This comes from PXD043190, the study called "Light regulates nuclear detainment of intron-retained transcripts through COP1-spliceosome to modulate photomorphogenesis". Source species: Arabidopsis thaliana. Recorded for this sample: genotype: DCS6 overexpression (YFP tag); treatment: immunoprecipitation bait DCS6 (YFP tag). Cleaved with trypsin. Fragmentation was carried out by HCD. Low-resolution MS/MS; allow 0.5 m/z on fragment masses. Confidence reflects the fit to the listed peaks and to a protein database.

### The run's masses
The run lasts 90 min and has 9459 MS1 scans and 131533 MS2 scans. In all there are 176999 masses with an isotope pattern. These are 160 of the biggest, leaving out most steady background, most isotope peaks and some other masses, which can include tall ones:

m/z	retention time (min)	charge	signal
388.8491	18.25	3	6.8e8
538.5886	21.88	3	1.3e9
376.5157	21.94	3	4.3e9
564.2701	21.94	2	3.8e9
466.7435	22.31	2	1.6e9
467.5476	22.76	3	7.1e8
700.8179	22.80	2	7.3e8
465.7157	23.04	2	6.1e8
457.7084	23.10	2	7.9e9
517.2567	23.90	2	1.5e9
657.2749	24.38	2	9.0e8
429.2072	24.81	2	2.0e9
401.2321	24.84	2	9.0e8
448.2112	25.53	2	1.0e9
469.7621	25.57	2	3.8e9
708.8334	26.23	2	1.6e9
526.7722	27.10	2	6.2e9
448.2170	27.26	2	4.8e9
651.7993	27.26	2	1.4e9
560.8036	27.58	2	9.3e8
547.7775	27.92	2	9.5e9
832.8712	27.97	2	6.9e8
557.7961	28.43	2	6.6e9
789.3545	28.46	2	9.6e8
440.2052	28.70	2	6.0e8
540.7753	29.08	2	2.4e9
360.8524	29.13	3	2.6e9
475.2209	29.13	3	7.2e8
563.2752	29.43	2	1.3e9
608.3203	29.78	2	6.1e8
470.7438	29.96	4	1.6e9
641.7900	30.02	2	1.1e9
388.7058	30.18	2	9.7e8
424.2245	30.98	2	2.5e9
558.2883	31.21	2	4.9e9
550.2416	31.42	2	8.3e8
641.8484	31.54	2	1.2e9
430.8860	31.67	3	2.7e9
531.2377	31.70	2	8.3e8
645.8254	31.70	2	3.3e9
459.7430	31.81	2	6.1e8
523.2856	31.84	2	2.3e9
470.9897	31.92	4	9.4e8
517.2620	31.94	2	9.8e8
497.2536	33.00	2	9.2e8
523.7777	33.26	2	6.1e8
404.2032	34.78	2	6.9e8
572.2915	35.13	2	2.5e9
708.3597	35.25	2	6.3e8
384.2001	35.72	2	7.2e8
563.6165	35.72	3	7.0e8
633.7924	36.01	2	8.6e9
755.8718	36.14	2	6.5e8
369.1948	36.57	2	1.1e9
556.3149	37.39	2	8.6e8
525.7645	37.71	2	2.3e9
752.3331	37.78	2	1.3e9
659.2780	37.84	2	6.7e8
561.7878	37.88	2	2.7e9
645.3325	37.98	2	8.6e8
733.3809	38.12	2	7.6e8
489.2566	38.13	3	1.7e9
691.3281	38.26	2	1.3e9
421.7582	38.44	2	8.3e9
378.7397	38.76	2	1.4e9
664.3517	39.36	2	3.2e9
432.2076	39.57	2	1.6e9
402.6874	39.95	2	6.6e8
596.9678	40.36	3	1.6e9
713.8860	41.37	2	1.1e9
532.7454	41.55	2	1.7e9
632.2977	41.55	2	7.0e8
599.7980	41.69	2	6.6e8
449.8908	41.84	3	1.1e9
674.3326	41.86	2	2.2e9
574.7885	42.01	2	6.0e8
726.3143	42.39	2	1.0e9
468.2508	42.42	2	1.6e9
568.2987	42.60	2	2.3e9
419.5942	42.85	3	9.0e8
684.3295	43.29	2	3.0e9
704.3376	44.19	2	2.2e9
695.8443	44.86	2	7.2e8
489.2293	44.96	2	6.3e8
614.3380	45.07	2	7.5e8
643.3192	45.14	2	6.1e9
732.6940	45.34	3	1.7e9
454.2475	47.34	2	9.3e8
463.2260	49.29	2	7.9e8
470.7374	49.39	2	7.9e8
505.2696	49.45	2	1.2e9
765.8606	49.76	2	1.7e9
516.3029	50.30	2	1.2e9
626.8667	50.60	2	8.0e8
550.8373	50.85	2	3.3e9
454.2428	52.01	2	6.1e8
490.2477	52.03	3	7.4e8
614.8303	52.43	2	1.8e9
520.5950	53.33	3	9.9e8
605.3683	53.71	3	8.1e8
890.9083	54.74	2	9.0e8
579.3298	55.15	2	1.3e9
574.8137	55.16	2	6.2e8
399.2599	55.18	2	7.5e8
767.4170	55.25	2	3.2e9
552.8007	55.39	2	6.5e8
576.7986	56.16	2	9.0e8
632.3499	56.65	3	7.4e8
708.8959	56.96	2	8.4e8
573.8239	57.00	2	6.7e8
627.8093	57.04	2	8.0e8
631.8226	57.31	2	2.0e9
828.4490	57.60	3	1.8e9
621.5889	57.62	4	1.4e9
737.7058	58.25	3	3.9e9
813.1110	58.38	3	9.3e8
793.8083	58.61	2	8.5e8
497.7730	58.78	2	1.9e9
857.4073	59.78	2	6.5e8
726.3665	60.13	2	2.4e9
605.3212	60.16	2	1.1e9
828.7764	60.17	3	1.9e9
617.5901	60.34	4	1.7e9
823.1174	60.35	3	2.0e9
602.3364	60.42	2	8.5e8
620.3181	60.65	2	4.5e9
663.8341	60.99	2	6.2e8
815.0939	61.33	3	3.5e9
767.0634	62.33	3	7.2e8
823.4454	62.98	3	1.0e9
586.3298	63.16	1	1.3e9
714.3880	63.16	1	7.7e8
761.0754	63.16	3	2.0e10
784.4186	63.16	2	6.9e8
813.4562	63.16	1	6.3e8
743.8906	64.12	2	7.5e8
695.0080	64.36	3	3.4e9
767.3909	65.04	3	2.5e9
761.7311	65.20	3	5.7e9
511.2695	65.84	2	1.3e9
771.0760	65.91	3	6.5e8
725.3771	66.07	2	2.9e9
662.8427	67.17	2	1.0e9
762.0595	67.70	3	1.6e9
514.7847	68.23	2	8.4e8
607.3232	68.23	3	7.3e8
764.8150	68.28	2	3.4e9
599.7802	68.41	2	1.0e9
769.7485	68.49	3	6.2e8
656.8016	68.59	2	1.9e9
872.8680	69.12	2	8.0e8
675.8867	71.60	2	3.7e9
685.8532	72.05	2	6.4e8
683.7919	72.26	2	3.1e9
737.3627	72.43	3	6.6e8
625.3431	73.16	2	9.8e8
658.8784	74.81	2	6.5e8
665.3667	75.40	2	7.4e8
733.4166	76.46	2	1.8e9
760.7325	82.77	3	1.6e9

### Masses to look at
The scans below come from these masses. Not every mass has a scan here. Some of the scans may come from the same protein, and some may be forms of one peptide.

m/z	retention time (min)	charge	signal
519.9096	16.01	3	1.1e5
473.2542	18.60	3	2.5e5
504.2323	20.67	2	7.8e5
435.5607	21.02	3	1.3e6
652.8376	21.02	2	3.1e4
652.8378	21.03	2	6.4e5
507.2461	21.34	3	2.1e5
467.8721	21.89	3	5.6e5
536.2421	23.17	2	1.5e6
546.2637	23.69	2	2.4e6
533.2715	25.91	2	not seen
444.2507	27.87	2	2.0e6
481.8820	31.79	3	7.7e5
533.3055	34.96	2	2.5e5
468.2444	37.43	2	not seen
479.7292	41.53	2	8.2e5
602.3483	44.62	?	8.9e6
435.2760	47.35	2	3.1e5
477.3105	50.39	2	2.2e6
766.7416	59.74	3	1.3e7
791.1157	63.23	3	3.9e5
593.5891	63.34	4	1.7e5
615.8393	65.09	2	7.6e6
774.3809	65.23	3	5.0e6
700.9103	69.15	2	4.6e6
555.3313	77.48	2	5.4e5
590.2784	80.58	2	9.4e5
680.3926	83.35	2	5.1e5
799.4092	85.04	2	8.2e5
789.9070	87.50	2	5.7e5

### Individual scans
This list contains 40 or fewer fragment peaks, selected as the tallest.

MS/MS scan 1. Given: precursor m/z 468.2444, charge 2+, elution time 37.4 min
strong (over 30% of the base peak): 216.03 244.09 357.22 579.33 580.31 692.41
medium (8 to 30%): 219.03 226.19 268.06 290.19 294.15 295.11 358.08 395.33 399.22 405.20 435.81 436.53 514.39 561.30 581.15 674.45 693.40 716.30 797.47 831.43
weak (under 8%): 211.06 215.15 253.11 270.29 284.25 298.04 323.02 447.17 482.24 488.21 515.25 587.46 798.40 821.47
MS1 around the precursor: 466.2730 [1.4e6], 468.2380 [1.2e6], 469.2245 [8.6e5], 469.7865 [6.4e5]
Possible peptides:
1. NELPSTFK	99%
From: Probable glucomannan 4-beta-mannosyltransferase 3 (CSLA3, Q9LQC9) (or a close relative)
Interpreted peaks:
y2+ 294.15
y3+ 395.33
y4+ 482.24
y5+ 579.33
y5++ 290.19
y6+ 692.41
y7+ 821.47
b2+ 244.09
b3+ 357.22
y5-H2O+ 561.30
y6-H2O+ 674.45
b2-H2O+ 226.19
a2+ 216.03
b3+ iso1 358.08
y5+ iso1 580.31

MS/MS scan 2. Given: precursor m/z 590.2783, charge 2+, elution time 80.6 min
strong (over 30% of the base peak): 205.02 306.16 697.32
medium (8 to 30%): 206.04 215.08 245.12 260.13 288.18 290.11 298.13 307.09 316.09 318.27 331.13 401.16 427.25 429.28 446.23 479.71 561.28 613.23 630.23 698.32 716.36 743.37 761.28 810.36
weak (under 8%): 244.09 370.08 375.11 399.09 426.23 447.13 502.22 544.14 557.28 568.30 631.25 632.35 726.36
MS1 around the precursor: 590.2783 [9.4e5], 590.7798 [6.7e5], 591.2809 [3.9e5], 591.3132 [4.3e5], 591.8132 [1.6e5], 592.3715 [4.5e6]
Possible peptides:
1. WMQDSLITW	99%
From: Beta-glucosidase 23 (BGLU23, Q9SR37)
Interpreted peaks:
y1+ 205.02
y2+ 306.16
b2+ 318.27
b3+ 446.23
b4+ 561.28
b6+ 761.28
y2-H2O+ 288.18
y3-H2O+ 401.16
y6-H2O+ 716.36
b3-NH3+ 429.28
b4-NH3+ 544.14
b5-H2O+ 630.23
b6-H2O+ 743.37
a2+ 290.11

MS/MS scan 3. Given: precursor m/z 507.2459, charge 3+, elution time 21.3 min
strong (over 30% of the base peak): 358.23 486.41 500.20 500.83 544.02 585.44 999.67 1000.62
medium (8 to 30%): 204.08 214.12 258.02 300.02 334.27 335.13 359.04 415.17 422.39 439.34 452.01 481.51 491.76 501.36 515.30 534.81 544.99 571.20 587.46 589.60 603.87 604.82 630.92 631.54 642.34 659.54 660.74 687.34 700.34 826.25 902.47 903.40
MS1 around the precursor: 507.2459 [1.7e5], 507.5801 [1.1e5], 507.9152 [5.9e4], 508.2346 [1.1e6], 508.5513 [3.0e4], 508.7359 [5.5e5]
Possible peptides:
1. SATSSSPSDDVKPGGK	99%
From: Dihydroorotate dehydrogenase (quinone), mitochondrial (PYRD, P32746)
Interpreted peaks:
y2+ 204.08
y4+ 358.23
y5+ 486.41
y6+ 585.44
y7+ 700.34
y9+ 902.47
y9++ 452.01
y10+ 999.67
y10++ 500.20
y11++ 544.02
y12++ 587.46
y11-H2O++ 534.81
b15++ or b8-H2O+ 687.34
y4+ iso1 359.04

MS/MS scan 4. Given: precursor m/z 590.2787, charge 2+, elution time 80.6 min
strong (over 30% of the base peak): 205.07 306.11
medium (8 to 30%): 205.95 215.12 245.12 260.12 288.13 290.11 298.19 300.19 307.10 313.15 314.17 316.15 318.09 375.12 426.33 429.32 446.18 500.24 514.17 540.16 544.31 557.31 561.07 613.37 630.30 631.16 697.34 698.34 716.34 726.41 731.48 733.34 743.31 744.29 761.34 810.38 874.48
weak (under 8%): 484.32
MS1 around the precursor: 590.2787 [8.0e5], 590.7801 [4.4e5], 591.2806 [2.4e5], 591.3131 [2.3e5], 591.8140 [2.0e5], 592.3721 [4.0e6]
Same precursor as scan 2 and at about the same time. The peaks in common include scan 2's b2+, b3+, b4+, b6+, y1+ and y2+.
Possible peptides:
1. WMQDSLITW	99%
From: Beta-glucosidase 23 (BGLU23, Q9SR37)
Interpreted peaks:
y1+ 205.07
y2+ 306.11
b2+ 318.09
b3+ 446.18
b4+ 561.07
b6+ 761.34
b7+ 874.48
y2-H2O+ 288.13
y6-H2O+ 716.34
b5-H2O+ 630.30
b5-NH3+ 631.16
b6-H2O+ 743.31
b6-NH3+ 744.29
a2+ 290.11
a6+ 733.34

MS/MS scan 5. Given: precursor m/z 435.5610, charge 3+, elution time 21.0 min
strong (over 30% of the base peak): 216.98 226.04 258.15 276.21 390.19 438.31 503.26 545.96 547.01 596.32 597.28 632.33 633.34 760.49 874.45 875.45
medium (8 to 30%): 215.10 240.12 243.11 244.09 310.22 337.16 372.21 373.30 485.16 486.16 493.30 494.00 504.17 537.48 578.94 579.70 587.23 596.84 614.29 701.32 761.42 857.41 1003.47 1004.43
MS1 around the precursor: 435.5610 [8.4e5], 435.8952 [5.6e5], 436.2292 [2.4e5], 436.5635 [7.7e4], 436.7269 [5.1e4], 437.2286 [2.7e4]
Possible peptides:
1. LTSENKELNEK	99%
From: NAB domain-containing protein (At1g64330, A0A5S9WRX0)
Interpreted peaks:
y2+ 276.21
y3+ 390.19
y4+ 503.26
y5+ 632.33
y6+ 760.49
y7+ 874.45
y8+ 1003.47
y9++ 545.96
y10++ 596.32
b2+ 215.10
b6++ 337.16
b10++ 579.70
y2-H2O+ 258.15
y5-H2O+ 614.29
y7-NH3+ 857.41
y8-H2O++ 493.30
y10-H2O++ 587.23
y4+ iso1 504.17
y5+ iso1 633.34
y6+ iso1 761.42
y7+ iso1 875.45

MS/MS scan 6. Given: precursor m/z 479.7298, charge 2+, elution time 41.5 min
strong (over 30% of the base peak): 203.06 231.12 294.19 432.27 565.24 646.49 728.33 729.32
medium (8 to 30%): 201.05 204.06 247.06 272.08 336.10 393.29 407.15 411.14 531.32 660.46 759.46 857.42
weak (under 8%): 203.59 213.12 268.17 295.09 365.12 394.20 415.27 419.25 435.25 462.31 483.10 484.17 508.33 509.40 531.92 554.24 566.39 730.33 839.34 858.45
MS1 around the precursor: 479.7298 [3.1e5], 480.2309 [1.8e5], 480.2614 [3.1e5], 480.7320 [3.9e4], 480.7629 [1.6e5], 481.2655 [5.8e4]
Possible peptides:
1. TEYGDVFK	99%
From: Spliceosome-associated protein 130 A (SAP130A, P0DKL4)
Interpreted peaks:
y2+ 294.19
y3+ 393.29
y4+ 508.33
y5+ 565.24
y6+ 728.33
y7+ 857.42
b2+ 231.12
b3+ 394.20
y7-H2O+ 839.34
b2-H2O+ 213.12
a2+ 203.06
y5+ iso1 566.39
y6+ iso1 729.32
y7+ iso1 858.45

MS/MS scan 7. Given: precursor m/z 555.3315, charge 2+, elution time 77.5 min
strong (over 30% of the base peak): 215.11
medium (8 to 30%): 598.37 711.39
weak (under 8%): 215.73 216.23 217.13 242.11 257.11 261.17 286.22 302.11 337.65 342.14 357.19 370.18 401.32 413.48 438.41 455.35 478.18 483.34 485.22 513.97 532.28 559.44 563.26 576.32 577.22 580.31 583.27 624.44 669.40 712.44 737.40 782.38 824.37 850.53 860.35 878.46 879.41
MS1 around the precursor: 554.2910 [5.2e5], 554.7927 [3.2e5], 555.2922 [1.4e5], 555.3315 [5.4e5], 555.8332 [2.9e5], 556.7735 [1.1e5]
Possible peptides:
1. LGAQLDILAPV	99%
From: Large ribosomal subunit protein uL13w (RPL13AD, Q9FKC0)
Interpreted peaks:
y2+ 215.11
y3+ 286.22
b3+ 242.11
b4+ 370.18
b5+ 483.34
b6+ 598.37
b7+ 711.39
b8+ 824.37
y8-H2O+ 850.53
b6-H2O+ 580.31
b9-NH3+ 878.46
a4+ 342.14
b7+ iso1 712.44
b9-NH3+ iso1 879.41

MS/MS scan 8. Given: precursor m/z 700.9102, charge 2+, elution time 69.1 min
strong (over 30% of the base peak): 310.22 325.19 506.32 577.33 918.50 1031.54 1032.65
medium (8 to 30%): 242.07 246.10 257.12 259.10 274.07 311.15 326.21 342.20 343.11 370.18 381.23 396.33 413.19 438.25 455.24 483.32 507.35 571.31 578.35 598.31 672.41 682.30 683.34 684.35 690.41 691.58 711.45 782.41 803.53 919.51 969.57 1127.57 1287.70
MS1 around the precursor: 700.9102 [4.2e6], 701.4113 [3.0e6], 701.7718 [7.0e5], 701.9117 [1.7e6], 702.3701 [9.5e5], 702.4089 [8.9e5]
Relative to scan 7, this peptide measures about 291.16 Da heavier. Shared peaks include that scan's b3+, b4+, b5+, b6+ and b7+. Shifted by that mass: that scan's y2+ to 506.32 (y4+ here), y3+ to 577.33 (y5+ here).
Possible peptides:
1. LGAQLDILAPVKY	99%
From: Large ribosomal subunit protein uL13w (RPL13AD, Q9FKC0)
Interpreted peaks:
y2+ 310.22
y4+ 506.32
y5+ 577.33
y6+ 690.41
y7+ 803.53
y8+ 918.50
y9+ 1031.54
y12+ 1287.70
b3+ 242.07
b4+ 370.18
b5+ 483.32
b6+ 598.31
b7+ 711.45
y6-H2O+ 672.41
y10-H2O++ 571.31
a4+ 342.20
a5+ 455.24
y4+ iso1 507.35
y5+ iso1 578.35
y8+ iso1 919.51
y9+ iso1 1032.65

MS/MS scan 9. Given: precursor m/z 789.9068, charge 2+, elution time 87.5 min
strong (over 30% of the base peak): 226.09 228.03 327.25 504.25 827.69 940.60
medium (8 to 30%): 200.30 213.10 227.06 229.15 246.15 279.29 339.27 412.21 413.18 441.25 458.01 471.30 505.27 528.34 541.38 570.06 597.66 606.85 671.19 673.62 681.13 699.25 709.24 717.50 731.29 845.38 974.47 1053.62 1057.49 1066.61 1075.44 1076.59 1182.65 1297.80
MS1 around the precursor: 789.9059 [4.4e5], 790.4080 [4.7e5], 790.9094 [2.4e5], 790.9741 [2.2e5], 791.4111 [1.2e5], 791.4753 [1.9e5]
Possible peptides:
1. VLNIFEEETPQIF	99%
From: Spliceosome-associated protein 130 A (SAP130A, P0DKL4)
Interpreted peaks:
y2+ 279.29
y4+ 504.25
b2+ 213.10
b3+ 327.25
b7+ 845.38
b8+ 974.47
b9+ 1075.44
b6-NH3+ 699.25
b9-H2O+ 1057.49
a4+ 412.21
b9+ iso1 1076.59

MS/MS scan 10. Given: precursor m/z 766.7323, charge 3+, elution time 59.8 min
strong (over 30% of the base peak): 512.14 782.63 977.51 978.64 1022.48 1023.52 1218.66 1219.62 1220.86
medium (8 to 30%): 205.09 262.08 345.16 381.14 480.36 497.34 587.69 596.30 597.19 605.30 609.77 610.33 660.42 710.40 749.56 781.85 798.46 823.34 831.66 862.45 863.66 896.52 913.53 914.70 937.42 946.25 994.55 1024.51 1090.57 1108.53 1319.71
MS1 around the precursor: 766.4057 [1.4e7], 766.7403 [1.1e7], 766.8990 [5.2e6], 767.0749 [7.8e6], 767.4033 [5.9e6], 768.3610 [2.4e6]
Possible peptides:
1. GFGFVEVGSVTPVPQEGNPKPR	90%
From: Dihydroorotate dehydrogenase (quinone), mitochondrial (PYRD, P32746)
Interpreted peaks:
y4+ 497.34
y9+ 1022.48
y9++ 512.14
y11+ 1218.66
y11++ 610.33
y12+ 1319.71
y12++ 660.42
y15++ 781.85
y16++ 831.66
b2+ 205.09
b3+ 262.08
b9-H2O+ 862.45
a4+ 381.14
y4-NH3+ or a5+ 480.36
y9+ iso1 1023.52
y11+ iso1 1219.62

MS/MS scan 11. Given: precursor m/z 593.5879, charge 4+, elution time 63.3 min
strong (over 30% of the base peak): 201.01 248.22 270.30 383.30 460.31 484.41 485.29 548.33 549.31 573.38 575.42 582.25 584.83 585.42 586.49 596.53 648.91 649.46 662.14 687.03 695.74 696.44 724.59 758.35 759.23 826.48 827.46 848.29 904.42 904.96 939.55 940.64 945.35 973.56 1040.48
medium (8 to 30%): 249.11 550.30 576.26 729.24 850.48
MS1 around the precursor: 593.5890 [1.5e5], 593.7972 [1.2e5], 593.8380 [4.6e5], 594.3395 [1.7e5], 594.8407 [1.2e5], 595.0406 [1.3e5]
Possible peptides:
1. VTLIHLEDQPRPGVSGVIAELK	99%
From: hypothetical protein (AT9943_LOCUS17753, A0A7G2F3K0)
Interpreted peaks:
y4+ 460.31
y5+ 573.38
y13++ 662.14
y14+++ 484.41
y16++ 848.29
y17++ 904.96
y19+++ 687.03
y20+++ 724.59
y21+++ 758.35
b2+ 201.01
b16++ 850.48
b13++ or y7+ 729.24

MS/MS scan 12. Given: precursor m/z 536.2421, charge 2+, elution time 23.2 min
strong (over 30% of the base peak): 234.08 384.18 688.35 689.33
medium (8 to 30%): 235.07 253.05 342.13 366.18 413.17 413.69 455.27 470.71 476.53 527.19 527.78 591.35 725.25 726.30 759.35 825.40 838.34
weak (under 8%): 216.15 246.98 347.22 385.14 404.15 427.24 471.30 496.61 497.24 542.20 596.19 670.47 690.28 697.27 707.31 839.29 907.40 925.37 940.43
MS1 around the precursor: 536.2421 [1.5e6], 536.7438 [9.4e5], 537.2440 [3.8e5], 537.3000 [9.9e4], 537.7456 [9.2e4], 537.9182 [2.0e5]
Possible peptides:
1. MDHPDEISK	99%
From: Vesicle-associated membrane protein 722 (VAMP722, P47192) (or a close relative)
Interpreted peaks:
y2+ 234.08
y3+ 347.22
y5+ 591.35
y6+ 688.35
y7+ 825.40
y7++ 413.17
y8+ 940.43
y8++ 470.71
b2+ 246.98
b3+ 384.18
b5+ 596.19
b6+ 725.25
b7+ 838.34
b8+ 925.37
y2-H2O+ 216.15
y6-H2O+ 670.47
b3-H2O+ 366.18
b6-H2O+ 707.31
b8-H2O+ 907.40
a6+ 697.27
prec-H2O++ 527.19
b3+ iso1 385.14
y6+ iso1 689.33
b6+ iso1 726.30
b7+ iso1 839.29

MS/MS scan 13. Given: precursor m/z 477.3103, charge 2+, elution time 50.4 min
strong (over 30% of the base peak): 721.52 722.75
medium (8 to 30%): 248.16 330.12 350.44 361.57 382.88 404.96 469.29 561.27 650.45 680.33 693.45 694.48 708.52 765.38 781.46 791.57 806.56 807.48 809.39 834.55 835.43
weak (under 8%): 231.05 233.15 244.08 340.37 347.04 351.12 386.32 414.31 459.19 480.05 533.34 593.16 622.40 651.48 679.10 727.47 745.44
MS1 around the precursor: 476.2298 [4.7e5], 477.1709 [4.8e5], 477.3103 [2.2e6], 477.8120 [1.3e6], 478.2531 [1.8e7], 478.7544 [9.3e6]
Possible peptides:
1. ILRPGLAIT	99%
From: Spliceosome-associated protein 130 A (SAP130A, P0DKL4)
Interpreted peaks:
y2+ 233.15
y7+ 727.47
b6+ 650.45
b7+ 721.52
b8+ 834.55
a6+ 622.40
a7+ 693.45
a8+ 806.56
b6+ iso1 651.48
b8+ iso1 835.43

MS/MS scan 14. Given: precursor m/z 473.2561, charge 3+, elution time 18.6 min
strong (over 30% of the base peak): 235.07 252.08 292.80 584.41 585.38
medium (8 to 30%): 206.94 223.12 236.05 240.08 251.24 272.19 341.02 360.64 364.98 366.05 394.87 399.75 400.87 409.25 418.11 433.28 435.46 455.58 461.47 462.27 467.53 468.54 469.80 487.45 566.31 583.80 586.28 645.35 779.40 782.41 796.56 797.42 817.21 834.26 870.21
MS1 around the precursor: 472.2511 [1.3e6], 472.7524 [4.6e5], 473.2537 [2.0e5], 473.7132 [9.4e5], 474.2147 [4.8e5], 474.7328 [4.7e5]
Possible peptides:
1. NHLEKPDPSKPR	99%
From: Beta-glucosidase 23 (BGLU23, Q9SR37)
Interpreted peaks:
y2+ 272.19
y4+ 487.45
y5+ 584.41
y5++ 292.80
y7+ 796.56
y10++ 583.80
b2+ 252.08
y7-NH3+ 779.40
b2-NH3+ 235.07
prec-H2O+++ 467.53
y5+ iso1 585.38

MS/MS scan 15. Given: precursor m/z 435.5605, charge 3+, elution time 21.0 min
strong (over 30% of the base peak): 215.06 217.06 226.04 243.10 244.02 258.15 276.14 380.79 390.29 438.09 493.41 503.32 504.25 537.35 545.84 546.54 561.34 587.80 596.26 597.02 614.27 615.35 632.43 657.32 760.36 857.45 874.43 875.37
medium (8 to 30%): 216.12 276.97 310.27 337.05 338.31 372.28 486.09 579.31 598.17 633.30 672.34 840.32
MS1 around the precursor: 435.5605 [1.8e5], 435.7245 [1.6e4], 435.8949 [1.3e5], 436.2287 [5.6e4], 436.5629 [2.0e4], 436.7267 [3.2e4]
The same precursor as scan 5 and at about the same time. The peaks in common include that scan's y2+, y3+, y4+, y5+, y6+, y7+, y9++ and y10++.
Possible peptides:
1. LTSENKELNEK	99%
From: NAB domain-containing protein (At1g64330, A0A5S9WRX0)
Interpreted peaks:
y2+ 276.14
y3+ 390.29
y4+ 503.32
y5+ 632.43
y6+ 760.36
y6++ 380.79
y7+ 874.43
y7++ 438.09
y9++ 545.84
y10++ 596.26
b2+ 215.06
b6++ 337.05
y5+ iso1 633.30
y7+ iso1 875.37

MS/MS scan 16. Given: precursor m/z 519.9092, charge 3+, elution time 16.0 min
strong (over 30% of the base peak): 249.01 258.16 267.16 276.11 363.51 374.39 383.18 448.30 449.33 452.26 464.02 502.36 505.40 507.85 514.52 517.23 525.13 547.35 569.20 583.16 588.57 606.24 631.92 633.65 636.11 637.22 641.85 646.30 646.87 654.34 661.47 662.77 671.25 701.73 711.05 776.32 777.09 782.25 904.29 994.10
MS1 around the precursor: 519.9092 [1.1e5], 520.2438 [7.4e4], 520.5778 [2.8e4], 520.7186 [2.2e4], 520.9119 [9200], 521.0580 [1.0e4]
Possible peptides:
1. HESGNEKDNVTAEK	99%
From: hypothetical protein (AT9943_LOCUS17753, A0A7G2F3K0)
Interpreted peaks:
y2+ 276.11
y4+ 448.30
y5+ 547.35
y6+ 661.47
y7+ 776.32
y9++ 517.23
y12++ 646.30
y13++ 711.05
b2+ 267.16
b5+ 525.13
b6+ 654.34
b7+ 782.25
b11++ 606.24
b12++ 641.85

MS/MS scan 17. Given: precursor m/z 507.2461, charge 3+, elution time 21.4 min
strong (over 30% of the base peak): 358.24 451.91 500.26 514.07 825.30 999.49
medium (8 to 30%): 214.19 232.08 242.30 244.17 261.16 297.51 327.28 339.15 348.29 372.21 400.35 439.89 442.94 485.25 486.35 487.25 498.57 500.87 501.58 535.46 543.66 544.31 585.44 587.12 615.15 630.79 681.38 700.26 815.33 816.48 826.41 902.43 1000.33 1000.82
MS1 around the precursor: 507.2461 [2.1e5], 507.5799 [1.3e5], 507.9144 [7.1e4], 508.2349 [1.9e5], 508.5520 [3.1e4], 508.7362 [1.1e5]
The same precursor as scan 3 and at about the same time. Recurring here: scan 3's y5+, y6+, y7+, y9+, y9++, y10+, y10++ and y11++.
Possible peptides:
1. SATSSSPSDDVKPGGK	99%
From: Dihydroorotate dehydrogenase (quinone), mitochondrial (PYRD, P32746)
Interpreted peaks:
y3+ 261.16
y4+ 358.24
y5+ 486.35
y6+ 585.44
y7+ 700.26
y8+ 815.33
y9+ 902.43
y9++ 451.91
y10+ 999.49
y10++ 500.26
y11++ 543.66
y14++ 681.38
a3+ 232.08
y13++ or b13++ 630.79
prec-H2O+++ 501.58
y10+ iso1 1000.33

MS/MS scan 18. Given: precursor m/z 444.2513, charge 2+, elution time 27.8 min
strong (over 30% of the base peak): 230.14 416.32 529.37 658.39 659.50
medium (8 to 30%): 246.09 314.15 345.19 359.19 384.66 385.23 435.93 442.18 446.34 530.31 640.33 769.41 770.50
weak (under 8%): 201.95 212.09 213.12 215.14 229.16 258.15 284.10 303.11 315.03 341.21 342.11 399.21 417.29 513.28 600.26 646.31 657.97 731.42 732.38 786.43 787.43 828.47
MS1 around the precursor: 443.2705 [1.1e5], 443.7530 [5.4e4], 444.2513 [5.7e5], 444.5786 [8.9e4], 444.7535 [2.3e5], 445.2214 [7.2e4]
Possible peptides:
1. TQEIAVAR	99%
From: Spliceosome-associated protein 130 A (SAP130A, P0DKL4)
Interpreted peaks:
y2+ 246.09
y3+ 345.19
y4+ 416.32
y5+ 529.37
y6+ 658.39
y7+ 786.43
b2+ 230.14
b3+ 359.19
y2-NH3+ 229.16
y4-NH3+ 399.21
y6-H2O+ 640.33
y7-NH3+ 769.41
b2-H2O+ 212.09
b3-H2O+ 341.21
y4+ iso1 417.29
y5+ iso1 530.31
y6+ iso1 659.50
y7-NH3+ iso1 770.50

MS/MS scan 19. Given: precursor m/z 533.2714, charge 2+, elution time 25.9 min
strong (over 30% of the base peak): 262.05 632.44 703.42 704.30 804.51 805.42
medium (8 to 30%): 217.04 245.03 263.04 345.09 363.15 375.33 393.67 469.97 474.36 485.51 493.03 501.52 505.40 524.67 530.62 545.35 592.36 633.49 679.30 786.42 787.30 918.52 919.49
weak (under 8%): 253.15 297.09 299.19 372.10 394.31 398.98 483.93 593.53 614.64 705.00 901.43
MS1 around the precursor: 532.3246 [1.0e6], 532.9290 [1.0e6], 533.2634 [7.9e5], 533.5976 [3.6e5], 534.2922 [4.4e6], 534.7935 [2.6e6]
Possible peptides:
1. M(ox)NTASAVTVR	99%
From: Large ribosomal subunit protein eL43y (RPL37AC, Q8RXU5) (or a close relative)
Interpreted peaks:
y3+ 375.33
y4+ 474.36
y5+ 545.35
y6+ 632.44
y7+ 703.42
y8+ 804.51
y9+ 918.52
b2+ 262.05
b3+ 363.15
b6+ 592.36
y9-NH3+ 901.43
b2-NH3+ 245.03
b3-H2O+ 345.09
y6+ iso1 633.49
y7+ iso1 704.30
y8+ iso1 805.42

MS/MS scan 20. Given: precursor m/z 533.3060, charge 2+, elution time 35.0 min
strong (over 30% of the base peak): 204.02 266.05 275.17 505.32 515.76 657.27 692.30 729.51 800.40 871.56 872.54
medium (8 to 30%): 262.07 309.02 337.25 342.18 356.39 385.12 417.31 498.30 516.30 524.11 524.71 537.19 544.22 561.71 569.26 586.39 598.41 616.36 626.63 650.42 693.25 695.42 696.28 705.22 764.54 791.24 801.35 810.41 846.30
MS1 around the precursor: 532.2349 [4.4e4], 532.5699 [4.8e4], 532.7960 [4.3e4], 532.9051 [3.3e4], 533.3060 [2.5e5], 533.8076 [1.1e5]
Possible peptides:
1. GHAAIELVAGK	99%
From: F17A17.37 protein (ATHA2-1, Q9SFB1)
Interpreted peaks:
y2+ 204.02
y3+ 275.17
y6+ 616.36
y7+ 729.51
y8+ 800.40
y9+ 871.56
b3+ 266.05
b4+ 337.25
b7+ 692.30
b7+ iso1 693.25
y8+ iso1 801.35
y9+ iso1 872.54

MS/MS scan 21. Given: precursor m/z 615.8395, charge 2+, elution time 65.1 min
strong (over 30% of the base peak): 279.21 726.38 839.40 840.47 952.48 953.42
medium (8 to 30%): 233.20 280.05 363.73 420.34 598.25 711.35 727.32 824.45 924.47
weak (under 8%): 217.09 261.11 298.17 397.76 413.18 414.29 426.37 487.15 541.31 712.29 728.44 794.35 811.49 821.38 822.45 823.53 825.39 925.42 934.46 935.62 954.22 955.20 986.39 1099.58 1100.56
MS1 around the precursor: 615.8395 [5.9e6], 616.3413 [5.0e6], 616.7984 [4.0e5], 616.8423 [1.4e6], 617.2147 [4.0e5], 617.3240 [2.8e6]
Possible peptides:
1. KPAEDGQLIFL	99%
From: Glyoxylate/succinic semialdehyde reductase 2, chloroplastic (GLYR2, F4I907)
Interpreted peaks:
y2+ 279.21
b4+ 426.37
b5+ 541.31
b6+ 598.25
b7+ 726.38
b7++ 363.73
b8+ 839.40
b8++ 420.34
b9+ 952.48
b10+ 1099.58
y2-H2O+ 261.11
b8-H2O+ 821.38
a8+ 811.49
a9+ 924.47
b7+ iso1 727.32
b8+ iso1 840.47
b9+ iso1 953.42
b10+ iso1 1100.56

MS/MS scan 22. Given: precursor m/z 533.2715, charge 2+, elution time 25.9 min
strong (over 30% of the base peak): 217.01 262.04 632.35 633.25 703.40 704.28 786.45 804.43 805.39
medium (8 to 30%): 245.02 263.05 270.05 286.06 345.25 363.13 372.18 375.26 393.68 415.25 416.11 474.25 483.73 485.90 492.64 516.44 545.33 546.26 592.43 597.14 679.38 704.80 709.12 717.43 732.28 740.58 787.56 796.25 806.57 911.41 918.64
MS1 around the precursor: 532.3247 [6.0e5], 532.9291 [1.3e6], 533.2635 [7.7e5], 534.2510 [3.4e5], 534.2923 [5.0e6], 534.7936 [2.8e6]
Same precursor as scan 19 and at about the same time. Recurring here: scan 19's b2+, b3+, y3+, y4+, y5+, y6+, y7+ and y8+.
Possible peptides:
1. M(ox)NTASAVTVR	99%
From: Large ribosomal subunit protein eL43y (RPL37AC, Q8RXU5) (or a close relative)
Interpreted peaks:
y3+ 375.26
y4+ 474.25
y5+ 545.33
y6+ 632.35
y7+ 703.40
y8+ 804.43
b2+ 262.04
b3+ 363.13
b2-NH3+ 245.02
y5+ iso1 546.26
y6+ iso1 633.25
y7+ iso1 704.28
y8+ iso1 805.39

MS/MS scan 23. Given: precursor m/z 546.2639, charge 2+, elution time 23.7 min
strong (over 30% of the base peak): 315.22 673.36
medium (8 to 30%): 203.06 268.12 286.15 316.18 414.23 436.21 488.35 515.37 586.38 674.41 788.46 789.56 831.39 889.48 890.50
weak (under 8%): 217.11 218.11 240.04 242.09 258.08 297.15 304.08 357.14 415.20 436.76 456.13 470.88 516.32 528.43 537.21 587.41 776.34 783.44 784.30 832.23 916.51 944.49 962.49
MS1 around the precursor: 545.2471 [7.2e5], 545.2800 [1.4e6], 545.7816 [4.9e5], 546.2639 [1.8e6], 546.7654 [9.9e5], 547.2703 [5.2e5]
Possible peptides:
1. DSTDSATVPAK	99%
From: Protein NCA1 (NCA1, Q9M2V1)
Interpreted peaks:
y2+ 218.11
y3+ 315.22
y4+ 414.23
y5+ 515.37
y5++ 258.08
y6+ 586.38
y7+ 673.36
y8+ 788.46
y9+ 889.48
b2+ 203.06
b3+ 304.08
y3-H2O+ 297.15
y9-H2O++ 436.21
b3-H2O+ 286.15
prec-H2O++ 537.21
y5+ iso1 516.32
y6+ iso1 587.41
y7+ iso1 674.41
y8+ iso1 789.56
y9+ iso1 890.50

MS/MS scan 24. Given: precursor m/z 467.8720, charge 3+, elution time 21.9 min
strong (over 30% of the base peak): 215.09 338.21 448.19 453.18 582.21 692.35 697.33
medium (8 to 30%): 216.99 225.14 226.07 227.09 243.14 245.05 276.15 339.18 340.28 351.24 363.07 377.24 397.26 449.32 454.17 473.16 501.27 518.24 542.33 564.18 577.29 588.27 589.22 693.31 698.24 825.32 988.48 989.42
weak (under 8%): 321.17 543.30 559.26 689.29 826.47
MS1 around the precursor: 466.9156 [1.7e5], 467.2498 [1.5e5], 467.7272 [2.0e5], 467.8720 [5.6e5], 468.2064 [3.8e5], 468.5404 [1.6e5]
Possible peptides:
1. NGNKYQDEDYR	99%
From: Peroxisomal membrane protein 11D (PEX11D, O80845)
Interpreted peaks:
y2+ 338.21
y3+ 453.18
y3++ 227.09
y4+ 582.21
y5+ 697.33
y6+ 825.32
y7+ 988.48
b5+ 577.29
y2-NH3+ 321.17
y4-H2O+ 564.18
b4-NH3+ 397.26
y3+ iso1 454.17
y5+ iso1 698.24
y6+ iso1 826.47

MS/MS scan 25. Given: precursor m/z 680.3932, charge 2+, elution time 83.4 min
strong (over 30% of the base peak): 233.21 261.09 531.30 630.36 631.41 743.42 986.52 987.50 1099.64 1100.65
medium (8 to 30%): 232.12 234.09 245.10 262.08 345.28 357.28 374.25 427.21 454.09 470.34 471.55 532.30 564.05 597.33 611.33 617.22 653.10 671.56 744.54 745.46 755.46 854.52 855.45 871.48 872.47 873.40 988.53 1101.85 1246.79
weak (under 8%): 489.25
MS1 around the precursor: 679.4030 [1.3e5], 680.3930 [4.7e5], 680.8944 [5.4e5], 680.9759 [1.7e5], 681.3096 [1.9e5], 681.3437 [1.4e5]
Possible peptides:
1. LFLDQIVWLGR	99%
From: Peroxisomal membrane protein 11D (PEX11D, O80845) (or a close relative)
Interpreted peaks:
y2+ 232.12
y3+ 345.28
y4+ 531.30
y5+ 630.36
y6+ 743.42
y7+ 871.48
y8+ 986.52
y9+ 1099.64
y10+ 1246.79
b2+ 261.09
b3+ 374.25
b4+ 489.25
b5+ 617.22
y7-NH3+ 854.52
a2+ 233.21
prec-H2O++ 671.56
y4+ iso1 532.30
y6+ iso1 744.54

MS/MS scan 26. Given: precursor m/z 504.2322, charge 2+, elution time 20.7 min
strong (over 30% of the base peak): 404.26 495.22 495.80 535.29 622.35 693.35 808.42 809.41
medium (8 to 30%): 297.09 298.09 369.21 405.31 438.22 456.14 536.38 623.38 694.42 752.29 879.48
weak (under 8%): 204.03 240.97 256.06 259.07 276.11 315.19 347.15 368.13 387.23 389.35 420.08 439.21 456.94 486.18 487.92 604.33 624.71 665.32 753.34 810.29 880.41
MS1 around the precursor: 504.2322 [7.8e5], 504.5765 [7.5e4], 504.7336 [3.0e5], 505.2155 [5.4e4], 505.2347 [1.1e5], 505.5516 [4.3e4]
Possible peptides:
1. QADASMGATR	99%
From: Cell division protein FtsZ homolog 2-2, chloroplastic (FTSZ2-2, Q9LXJ0)
Interpreted peaks:
y2+ 276.11
y4+ 404.26
y5+ 535.29
y6+ 622.35
y7+ 693.35
y8+ 808.42
y9+ 879.48
b3+ 315.19
y4-NH3+ 387.23
b3-H2O+ 297.09
b3-NH3+ 298.09
b4-H2O+ 368.13
b4-NH3+ 369.21
b5-NH3+ 456.14
prec-H2O++ 495.22
y4+ iso1 405.31
y5+ iso1 536.38
y6+ iso1 623.38
y7+ iso1 694.42
y8+ iso1 809.41
y9+ iso1 880.41

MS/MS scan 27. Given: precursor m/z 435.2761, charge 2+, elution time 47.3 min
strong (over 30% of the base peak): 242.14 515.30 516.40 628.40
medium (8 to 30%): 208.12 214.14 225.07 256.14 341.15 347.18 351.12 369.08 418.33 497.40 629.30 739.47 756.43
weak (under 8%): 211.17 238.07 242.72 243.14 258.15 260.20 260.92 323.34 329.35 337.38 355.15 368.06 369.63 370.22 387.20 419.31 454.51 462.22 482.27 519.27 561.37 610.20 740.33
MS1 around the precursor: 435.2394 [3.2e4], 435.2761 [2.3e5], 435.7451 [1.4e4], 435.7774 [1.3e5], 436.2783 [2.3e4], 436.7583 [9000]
Possible peptides:
1. IQIPASLK	99%
From: hypothetical protein (AT9943_LOCUS17753, A0A7G2F3K0)
Interpreted peaks:
y2+ 260.20
y3+ 347.18
y4+ 418.33
y5+ 515.30
y5++ 258.15
y6+ 628.40
y7+ 756.43
b2+ 242.14
b3+ 355.15
y7-NH3+ 739.47
b2-NH3+ 225.07
a2+ 214.14
y5+ iso1 516.40
y6+ iso1 629.30
y7-NH3+ iso1 740.33

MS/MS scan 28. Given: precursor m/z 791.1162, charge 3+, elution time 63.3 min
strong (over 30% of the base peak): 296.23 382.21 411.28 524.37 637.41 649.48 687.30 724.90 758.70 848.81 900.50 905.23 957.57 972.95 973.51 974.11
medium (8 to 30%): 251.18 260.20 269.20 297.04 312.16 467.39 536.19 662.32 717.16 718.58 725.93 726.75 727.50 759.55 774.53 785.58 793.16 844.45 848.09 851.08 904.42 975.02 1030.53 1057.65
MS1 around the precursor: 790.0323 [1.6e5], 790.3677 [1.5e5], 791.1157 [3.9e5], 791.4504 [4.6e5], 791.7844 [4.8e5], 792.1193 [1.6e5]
Possible peptides:
1. VTLIHLEDQPRPGVSGVIAELK	90%
From: hypothetical protein (AT9943_LOCUS17753, A0A7G2F3K0)
Interpreted peaks:
y2+ 260.20
y13++ 662.32
y16++ 848.09
y17++ 904.42
y18++ 973.51
b12+++ 467.39
y14-H2O++ 717.16
y15-H2O++ 774.53
b3-H2O+ 296.23

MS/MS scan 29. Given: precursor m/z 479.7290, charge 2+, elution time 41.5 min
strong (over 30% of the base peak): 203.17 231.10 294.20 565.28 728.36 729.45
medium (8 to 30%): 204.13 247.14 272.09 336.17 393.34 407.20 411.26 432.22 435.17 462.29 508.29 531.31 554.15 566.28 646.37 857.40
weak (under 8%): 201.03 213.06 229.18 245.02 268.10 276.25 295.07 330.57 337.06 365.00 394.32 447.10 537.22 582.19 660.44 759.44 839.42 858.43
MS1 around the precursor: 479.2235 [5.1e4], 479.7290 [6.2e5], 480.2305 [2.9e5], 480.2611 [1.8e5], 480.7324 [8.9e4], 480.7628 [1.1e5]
Same precursor as scan 6 and at about the same time. Recurring here: that scan's b2+, y2+, y3+, y4+, y5+, y6+ and y7+.
Possible peptides:
1. TEYGDVFK	99%
From: Spliceosome-associated protein 130 A (SAP130A, P0DKL4)
Interpreted peaks:
y2+ 294.20
y3+ 393.34
y4+ 508.29
y5+ 565.28
y6+ 728.36
y7+ 857.40
b2+ 231.10
y2-H2O+ 276.25
y7-H2O+ 839.42
b2-H2O+ 213.06
a2+ 203.17
y6+ iso1 729.45
y7+ iso1 858.43

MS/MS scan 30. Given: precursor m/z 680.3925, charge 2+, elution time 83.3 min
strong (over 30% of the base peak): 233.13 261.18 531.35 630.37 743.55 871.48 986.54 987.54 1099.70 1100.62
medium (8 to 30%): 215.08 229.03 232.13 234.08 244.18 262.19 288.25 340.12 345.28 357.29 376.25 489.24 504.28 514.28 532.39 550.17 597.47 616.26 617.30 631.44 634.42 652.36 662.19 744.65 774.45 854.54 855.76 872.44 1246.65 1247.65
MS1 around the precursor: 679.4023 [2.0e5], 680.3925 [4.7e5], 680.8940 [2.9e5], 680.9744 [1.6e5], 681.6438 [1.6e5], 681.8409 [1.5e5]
The same precursor as scan 25 and at about the same time. The peaks in common include scan 25's y3+, y4+, y5+, y6+, y7+, y8+, y9+ and y10+.
Possible peptides:
1. LFLDQIVWLGR	99%
From: Peroxisomal membrane protein 11D (PEX11D, O80845) (or a close relative)
Interpreted peaks:
y2+ 232.13
y3+ 345.28
y4+ 531.35
y5+ 630.37
y6+ 743.55
y7+ 871.48
y8+ 986.54
y9+ 1099.70
y10+ 1246.65
b2+ 261.18
b4+ 489.24
b5+ 617.30
y2-NH3+ 215.08
y4-NH3+ 514.28
y7-NH3+ 854.54
b2-NH3+ 244.18
a2+ 233.13
y4+ iso1 532.39
y5+ iso1 631.44
y6+ iso1 744.65
y7+ iso1 872.44
y8+ iso1 987.54
y9+ iso1 1100.62
y10+ iso1 1247.65

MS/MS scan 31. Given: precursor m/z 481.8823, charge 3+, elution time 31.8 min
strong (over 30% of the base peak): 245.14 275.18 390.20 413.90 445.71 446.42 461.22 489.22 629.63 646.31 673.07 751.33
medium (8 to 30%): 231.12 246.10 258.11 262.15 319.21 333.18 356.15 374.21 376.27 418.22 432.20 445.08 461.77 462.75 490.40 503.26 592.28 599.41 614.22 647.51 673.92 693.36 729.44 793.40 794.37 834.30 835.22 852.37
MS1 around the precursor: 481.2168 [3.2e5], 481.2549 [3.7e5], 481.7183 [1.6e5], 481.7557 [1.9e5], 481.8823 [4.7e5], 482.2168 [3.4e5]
Possible peptides:
1. HHVDFDTMAGADK	99%
From: Spliceosome-associated protein 130 A (SAP130A, P0DKL4)
Interpreted peaks:
y2+ 262.15
y3+ 333.18
y4+ 390.20
y5+ 461.22
y5++ 231.12
y6+ 592.28
y7+ 693.36
b2+ 275.18
b3+ 374.21
b4+ 489.22
b6+ 751.33
b6++ 376.27
b7+ 852.37
b3-H2O+ 356.15
b4++ or y2-NH3+ 245.14
b4+ iso1 490.40

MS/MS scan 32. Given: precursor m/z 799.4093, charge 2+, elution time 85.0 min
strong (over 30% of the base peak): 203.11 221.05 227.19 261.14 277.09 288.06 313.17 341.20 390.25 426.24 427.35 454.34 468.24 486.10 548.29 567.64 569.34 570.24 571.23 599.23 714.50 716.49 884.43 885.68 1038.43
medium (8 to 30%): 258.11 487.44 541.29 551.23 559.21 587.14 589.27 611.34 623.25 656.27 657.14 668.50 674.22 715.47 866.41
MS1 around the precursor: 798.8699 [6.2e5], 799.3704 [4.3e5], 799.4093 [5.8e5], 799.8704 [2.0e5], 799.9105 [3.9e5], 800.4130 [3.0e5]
Possible peptides:
1. QEDLTSPLPGWIIE	99%
From: F17A17.37 protein (ATHA2-1, Q9SFB1)
Interpreted peaks:
y2+ 261.14
y6+ 714.50
b2+ 258.11
b4+ 486.10
b5+ 587.14
b6+ 674.22
b8+ 884.43
b10+ 1038.43
b4-H2O+ 468.24
b5-H2O+ 569.34
b5-NH3+ 570.24
b6-H2O+ 656.27
b8-H2O+ 866.41
a5+ 559.21
y6+ iso1 715.47

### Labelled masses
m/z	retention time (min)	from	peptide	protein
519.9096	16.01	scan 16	HESGNEKDNVTAEK	hypothetical protein (A0A7G2F3K0)
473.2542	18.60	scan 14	NHLEKPDPSKPR	BGLU23
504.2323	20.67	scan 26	QADASMGATR	FTSZ2-2
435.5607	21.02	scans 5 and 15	LTSENKELNEK	NAB domain-containing protein (A0A5S9WRX0)
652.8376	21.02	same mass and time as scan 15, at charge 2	LTSENKELNEK	NAB domain-containing protein (A0A5S9WRX0)
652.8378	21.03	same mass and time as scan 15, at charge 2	LTSENKELNEK	NAB domain-containing protein (A0A5S9WRX0)
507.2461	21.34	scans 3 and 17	SATSSSPSDDVKPGGK	PYRD
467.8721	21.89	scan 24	NGNKYQDEDYR	PEX11D
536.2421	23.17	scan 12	MDHPDEISK	VAMP722 (or a close relative)
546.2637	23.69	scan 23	DSTDSATVPAK	NCA1
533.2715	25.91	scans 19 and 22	M(ox)NTASAVTVR	RPL37AC (or a close relative)
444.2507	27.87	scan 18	TQEIAVAR	SAP130A
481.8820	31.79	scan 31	HHVDFDTMAGADK	SAP130A
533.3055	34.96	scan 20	GHAAIELVAGK	ATHA2-1
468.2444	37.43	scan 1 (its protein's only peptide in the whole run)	NELPSTFK	CSLA3 (or a close relative) (rests on one peptide)
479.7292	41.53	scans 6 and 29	TEYGDVFK	SAP130A
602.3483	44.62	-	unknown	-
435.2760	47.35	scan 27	IQIPASLK	hypothetical protein (A0A7G2F3K0)
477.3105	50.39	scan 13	ILRPGLAIT	SAP130A
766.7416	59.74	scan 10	GFGFVEVGSVTPVPQEGNPKPR	PYRD
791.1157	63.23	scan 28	VTLIHLEDQPRPGVSGVIAELK	hypothetical protein (A0A7G2F3K0)
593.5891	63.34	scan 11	VTLIHLEDQPRPGVSGVIAELK	hypothetical protein (A0A7G2F3K0)
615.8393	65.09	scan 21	KPAEDGQLIFL	GLYR2
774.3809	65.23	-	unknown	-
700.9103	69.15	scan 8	LGAQLDILAPVKY	RPL13AD
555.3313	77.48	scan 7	LGAQLDILAPV	RPL13AD
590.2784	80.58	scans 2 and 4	WMQDSLITW	BGLU23
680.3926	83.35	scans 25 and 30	LFLDQIVWLGR	PEX11D (or a close relative)
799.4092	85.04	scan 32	QEDLTSPLPGWIIE	ATHA2-1
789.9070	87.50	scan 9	VLNIFEEETPQIF	SAP130A

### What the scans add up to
- Scans 2, 4 and 14: 2 peptides of Beta-glucosidase 23 (BGLU23, Q9SR37). These scans cover residues 352-372 of its 524 residues.
- Scans 3, 10 and 17: 2 peptides of Dihydroorotate dehydrogenase (quinone), mitochondrial (PYRD, P32746). These scans cover residues 157-178 and 219-234 of its 460 residues.
- Scans 6, 9, 13, 18, 29 and 31: 5 peptides of Spliceosome-associated protein 130 A (SAP130A, P0DKL4). These scans cover residues 27-34, 301-308, 410-422, 435-443 and 1035-1047 of its 1214 residues.
- Scans 7 and 8: 2 peptides of Large ribosomal subunit protein uL13w (RPL13AD, Q9FKC0). These scans cover residues 194-206 of its 206 residues.
- Scans 11, 16, 27 and 28: 3 peptides of hypothetical protein (AT9943_LOCUS17753, A0A7G2F3K0). These scans cover residues 225-238, 242-249 and 1025-1046 of its 1242 residues.
- Scans 20 and 32: 2 peptides of F17A17.37 protein (ATHA2-1, Q9SFB1). These scans cover residues 221-234 and 252-262 of its 365 residues.
- Scans 24, 25 and 30: 2 peptides of Peroxisomal membrane protein 11D (PEX11D, O80845). These scans cover residues 100-110 and 162-172 of its 236 residues. 1 of the peptides could also come from a close relative.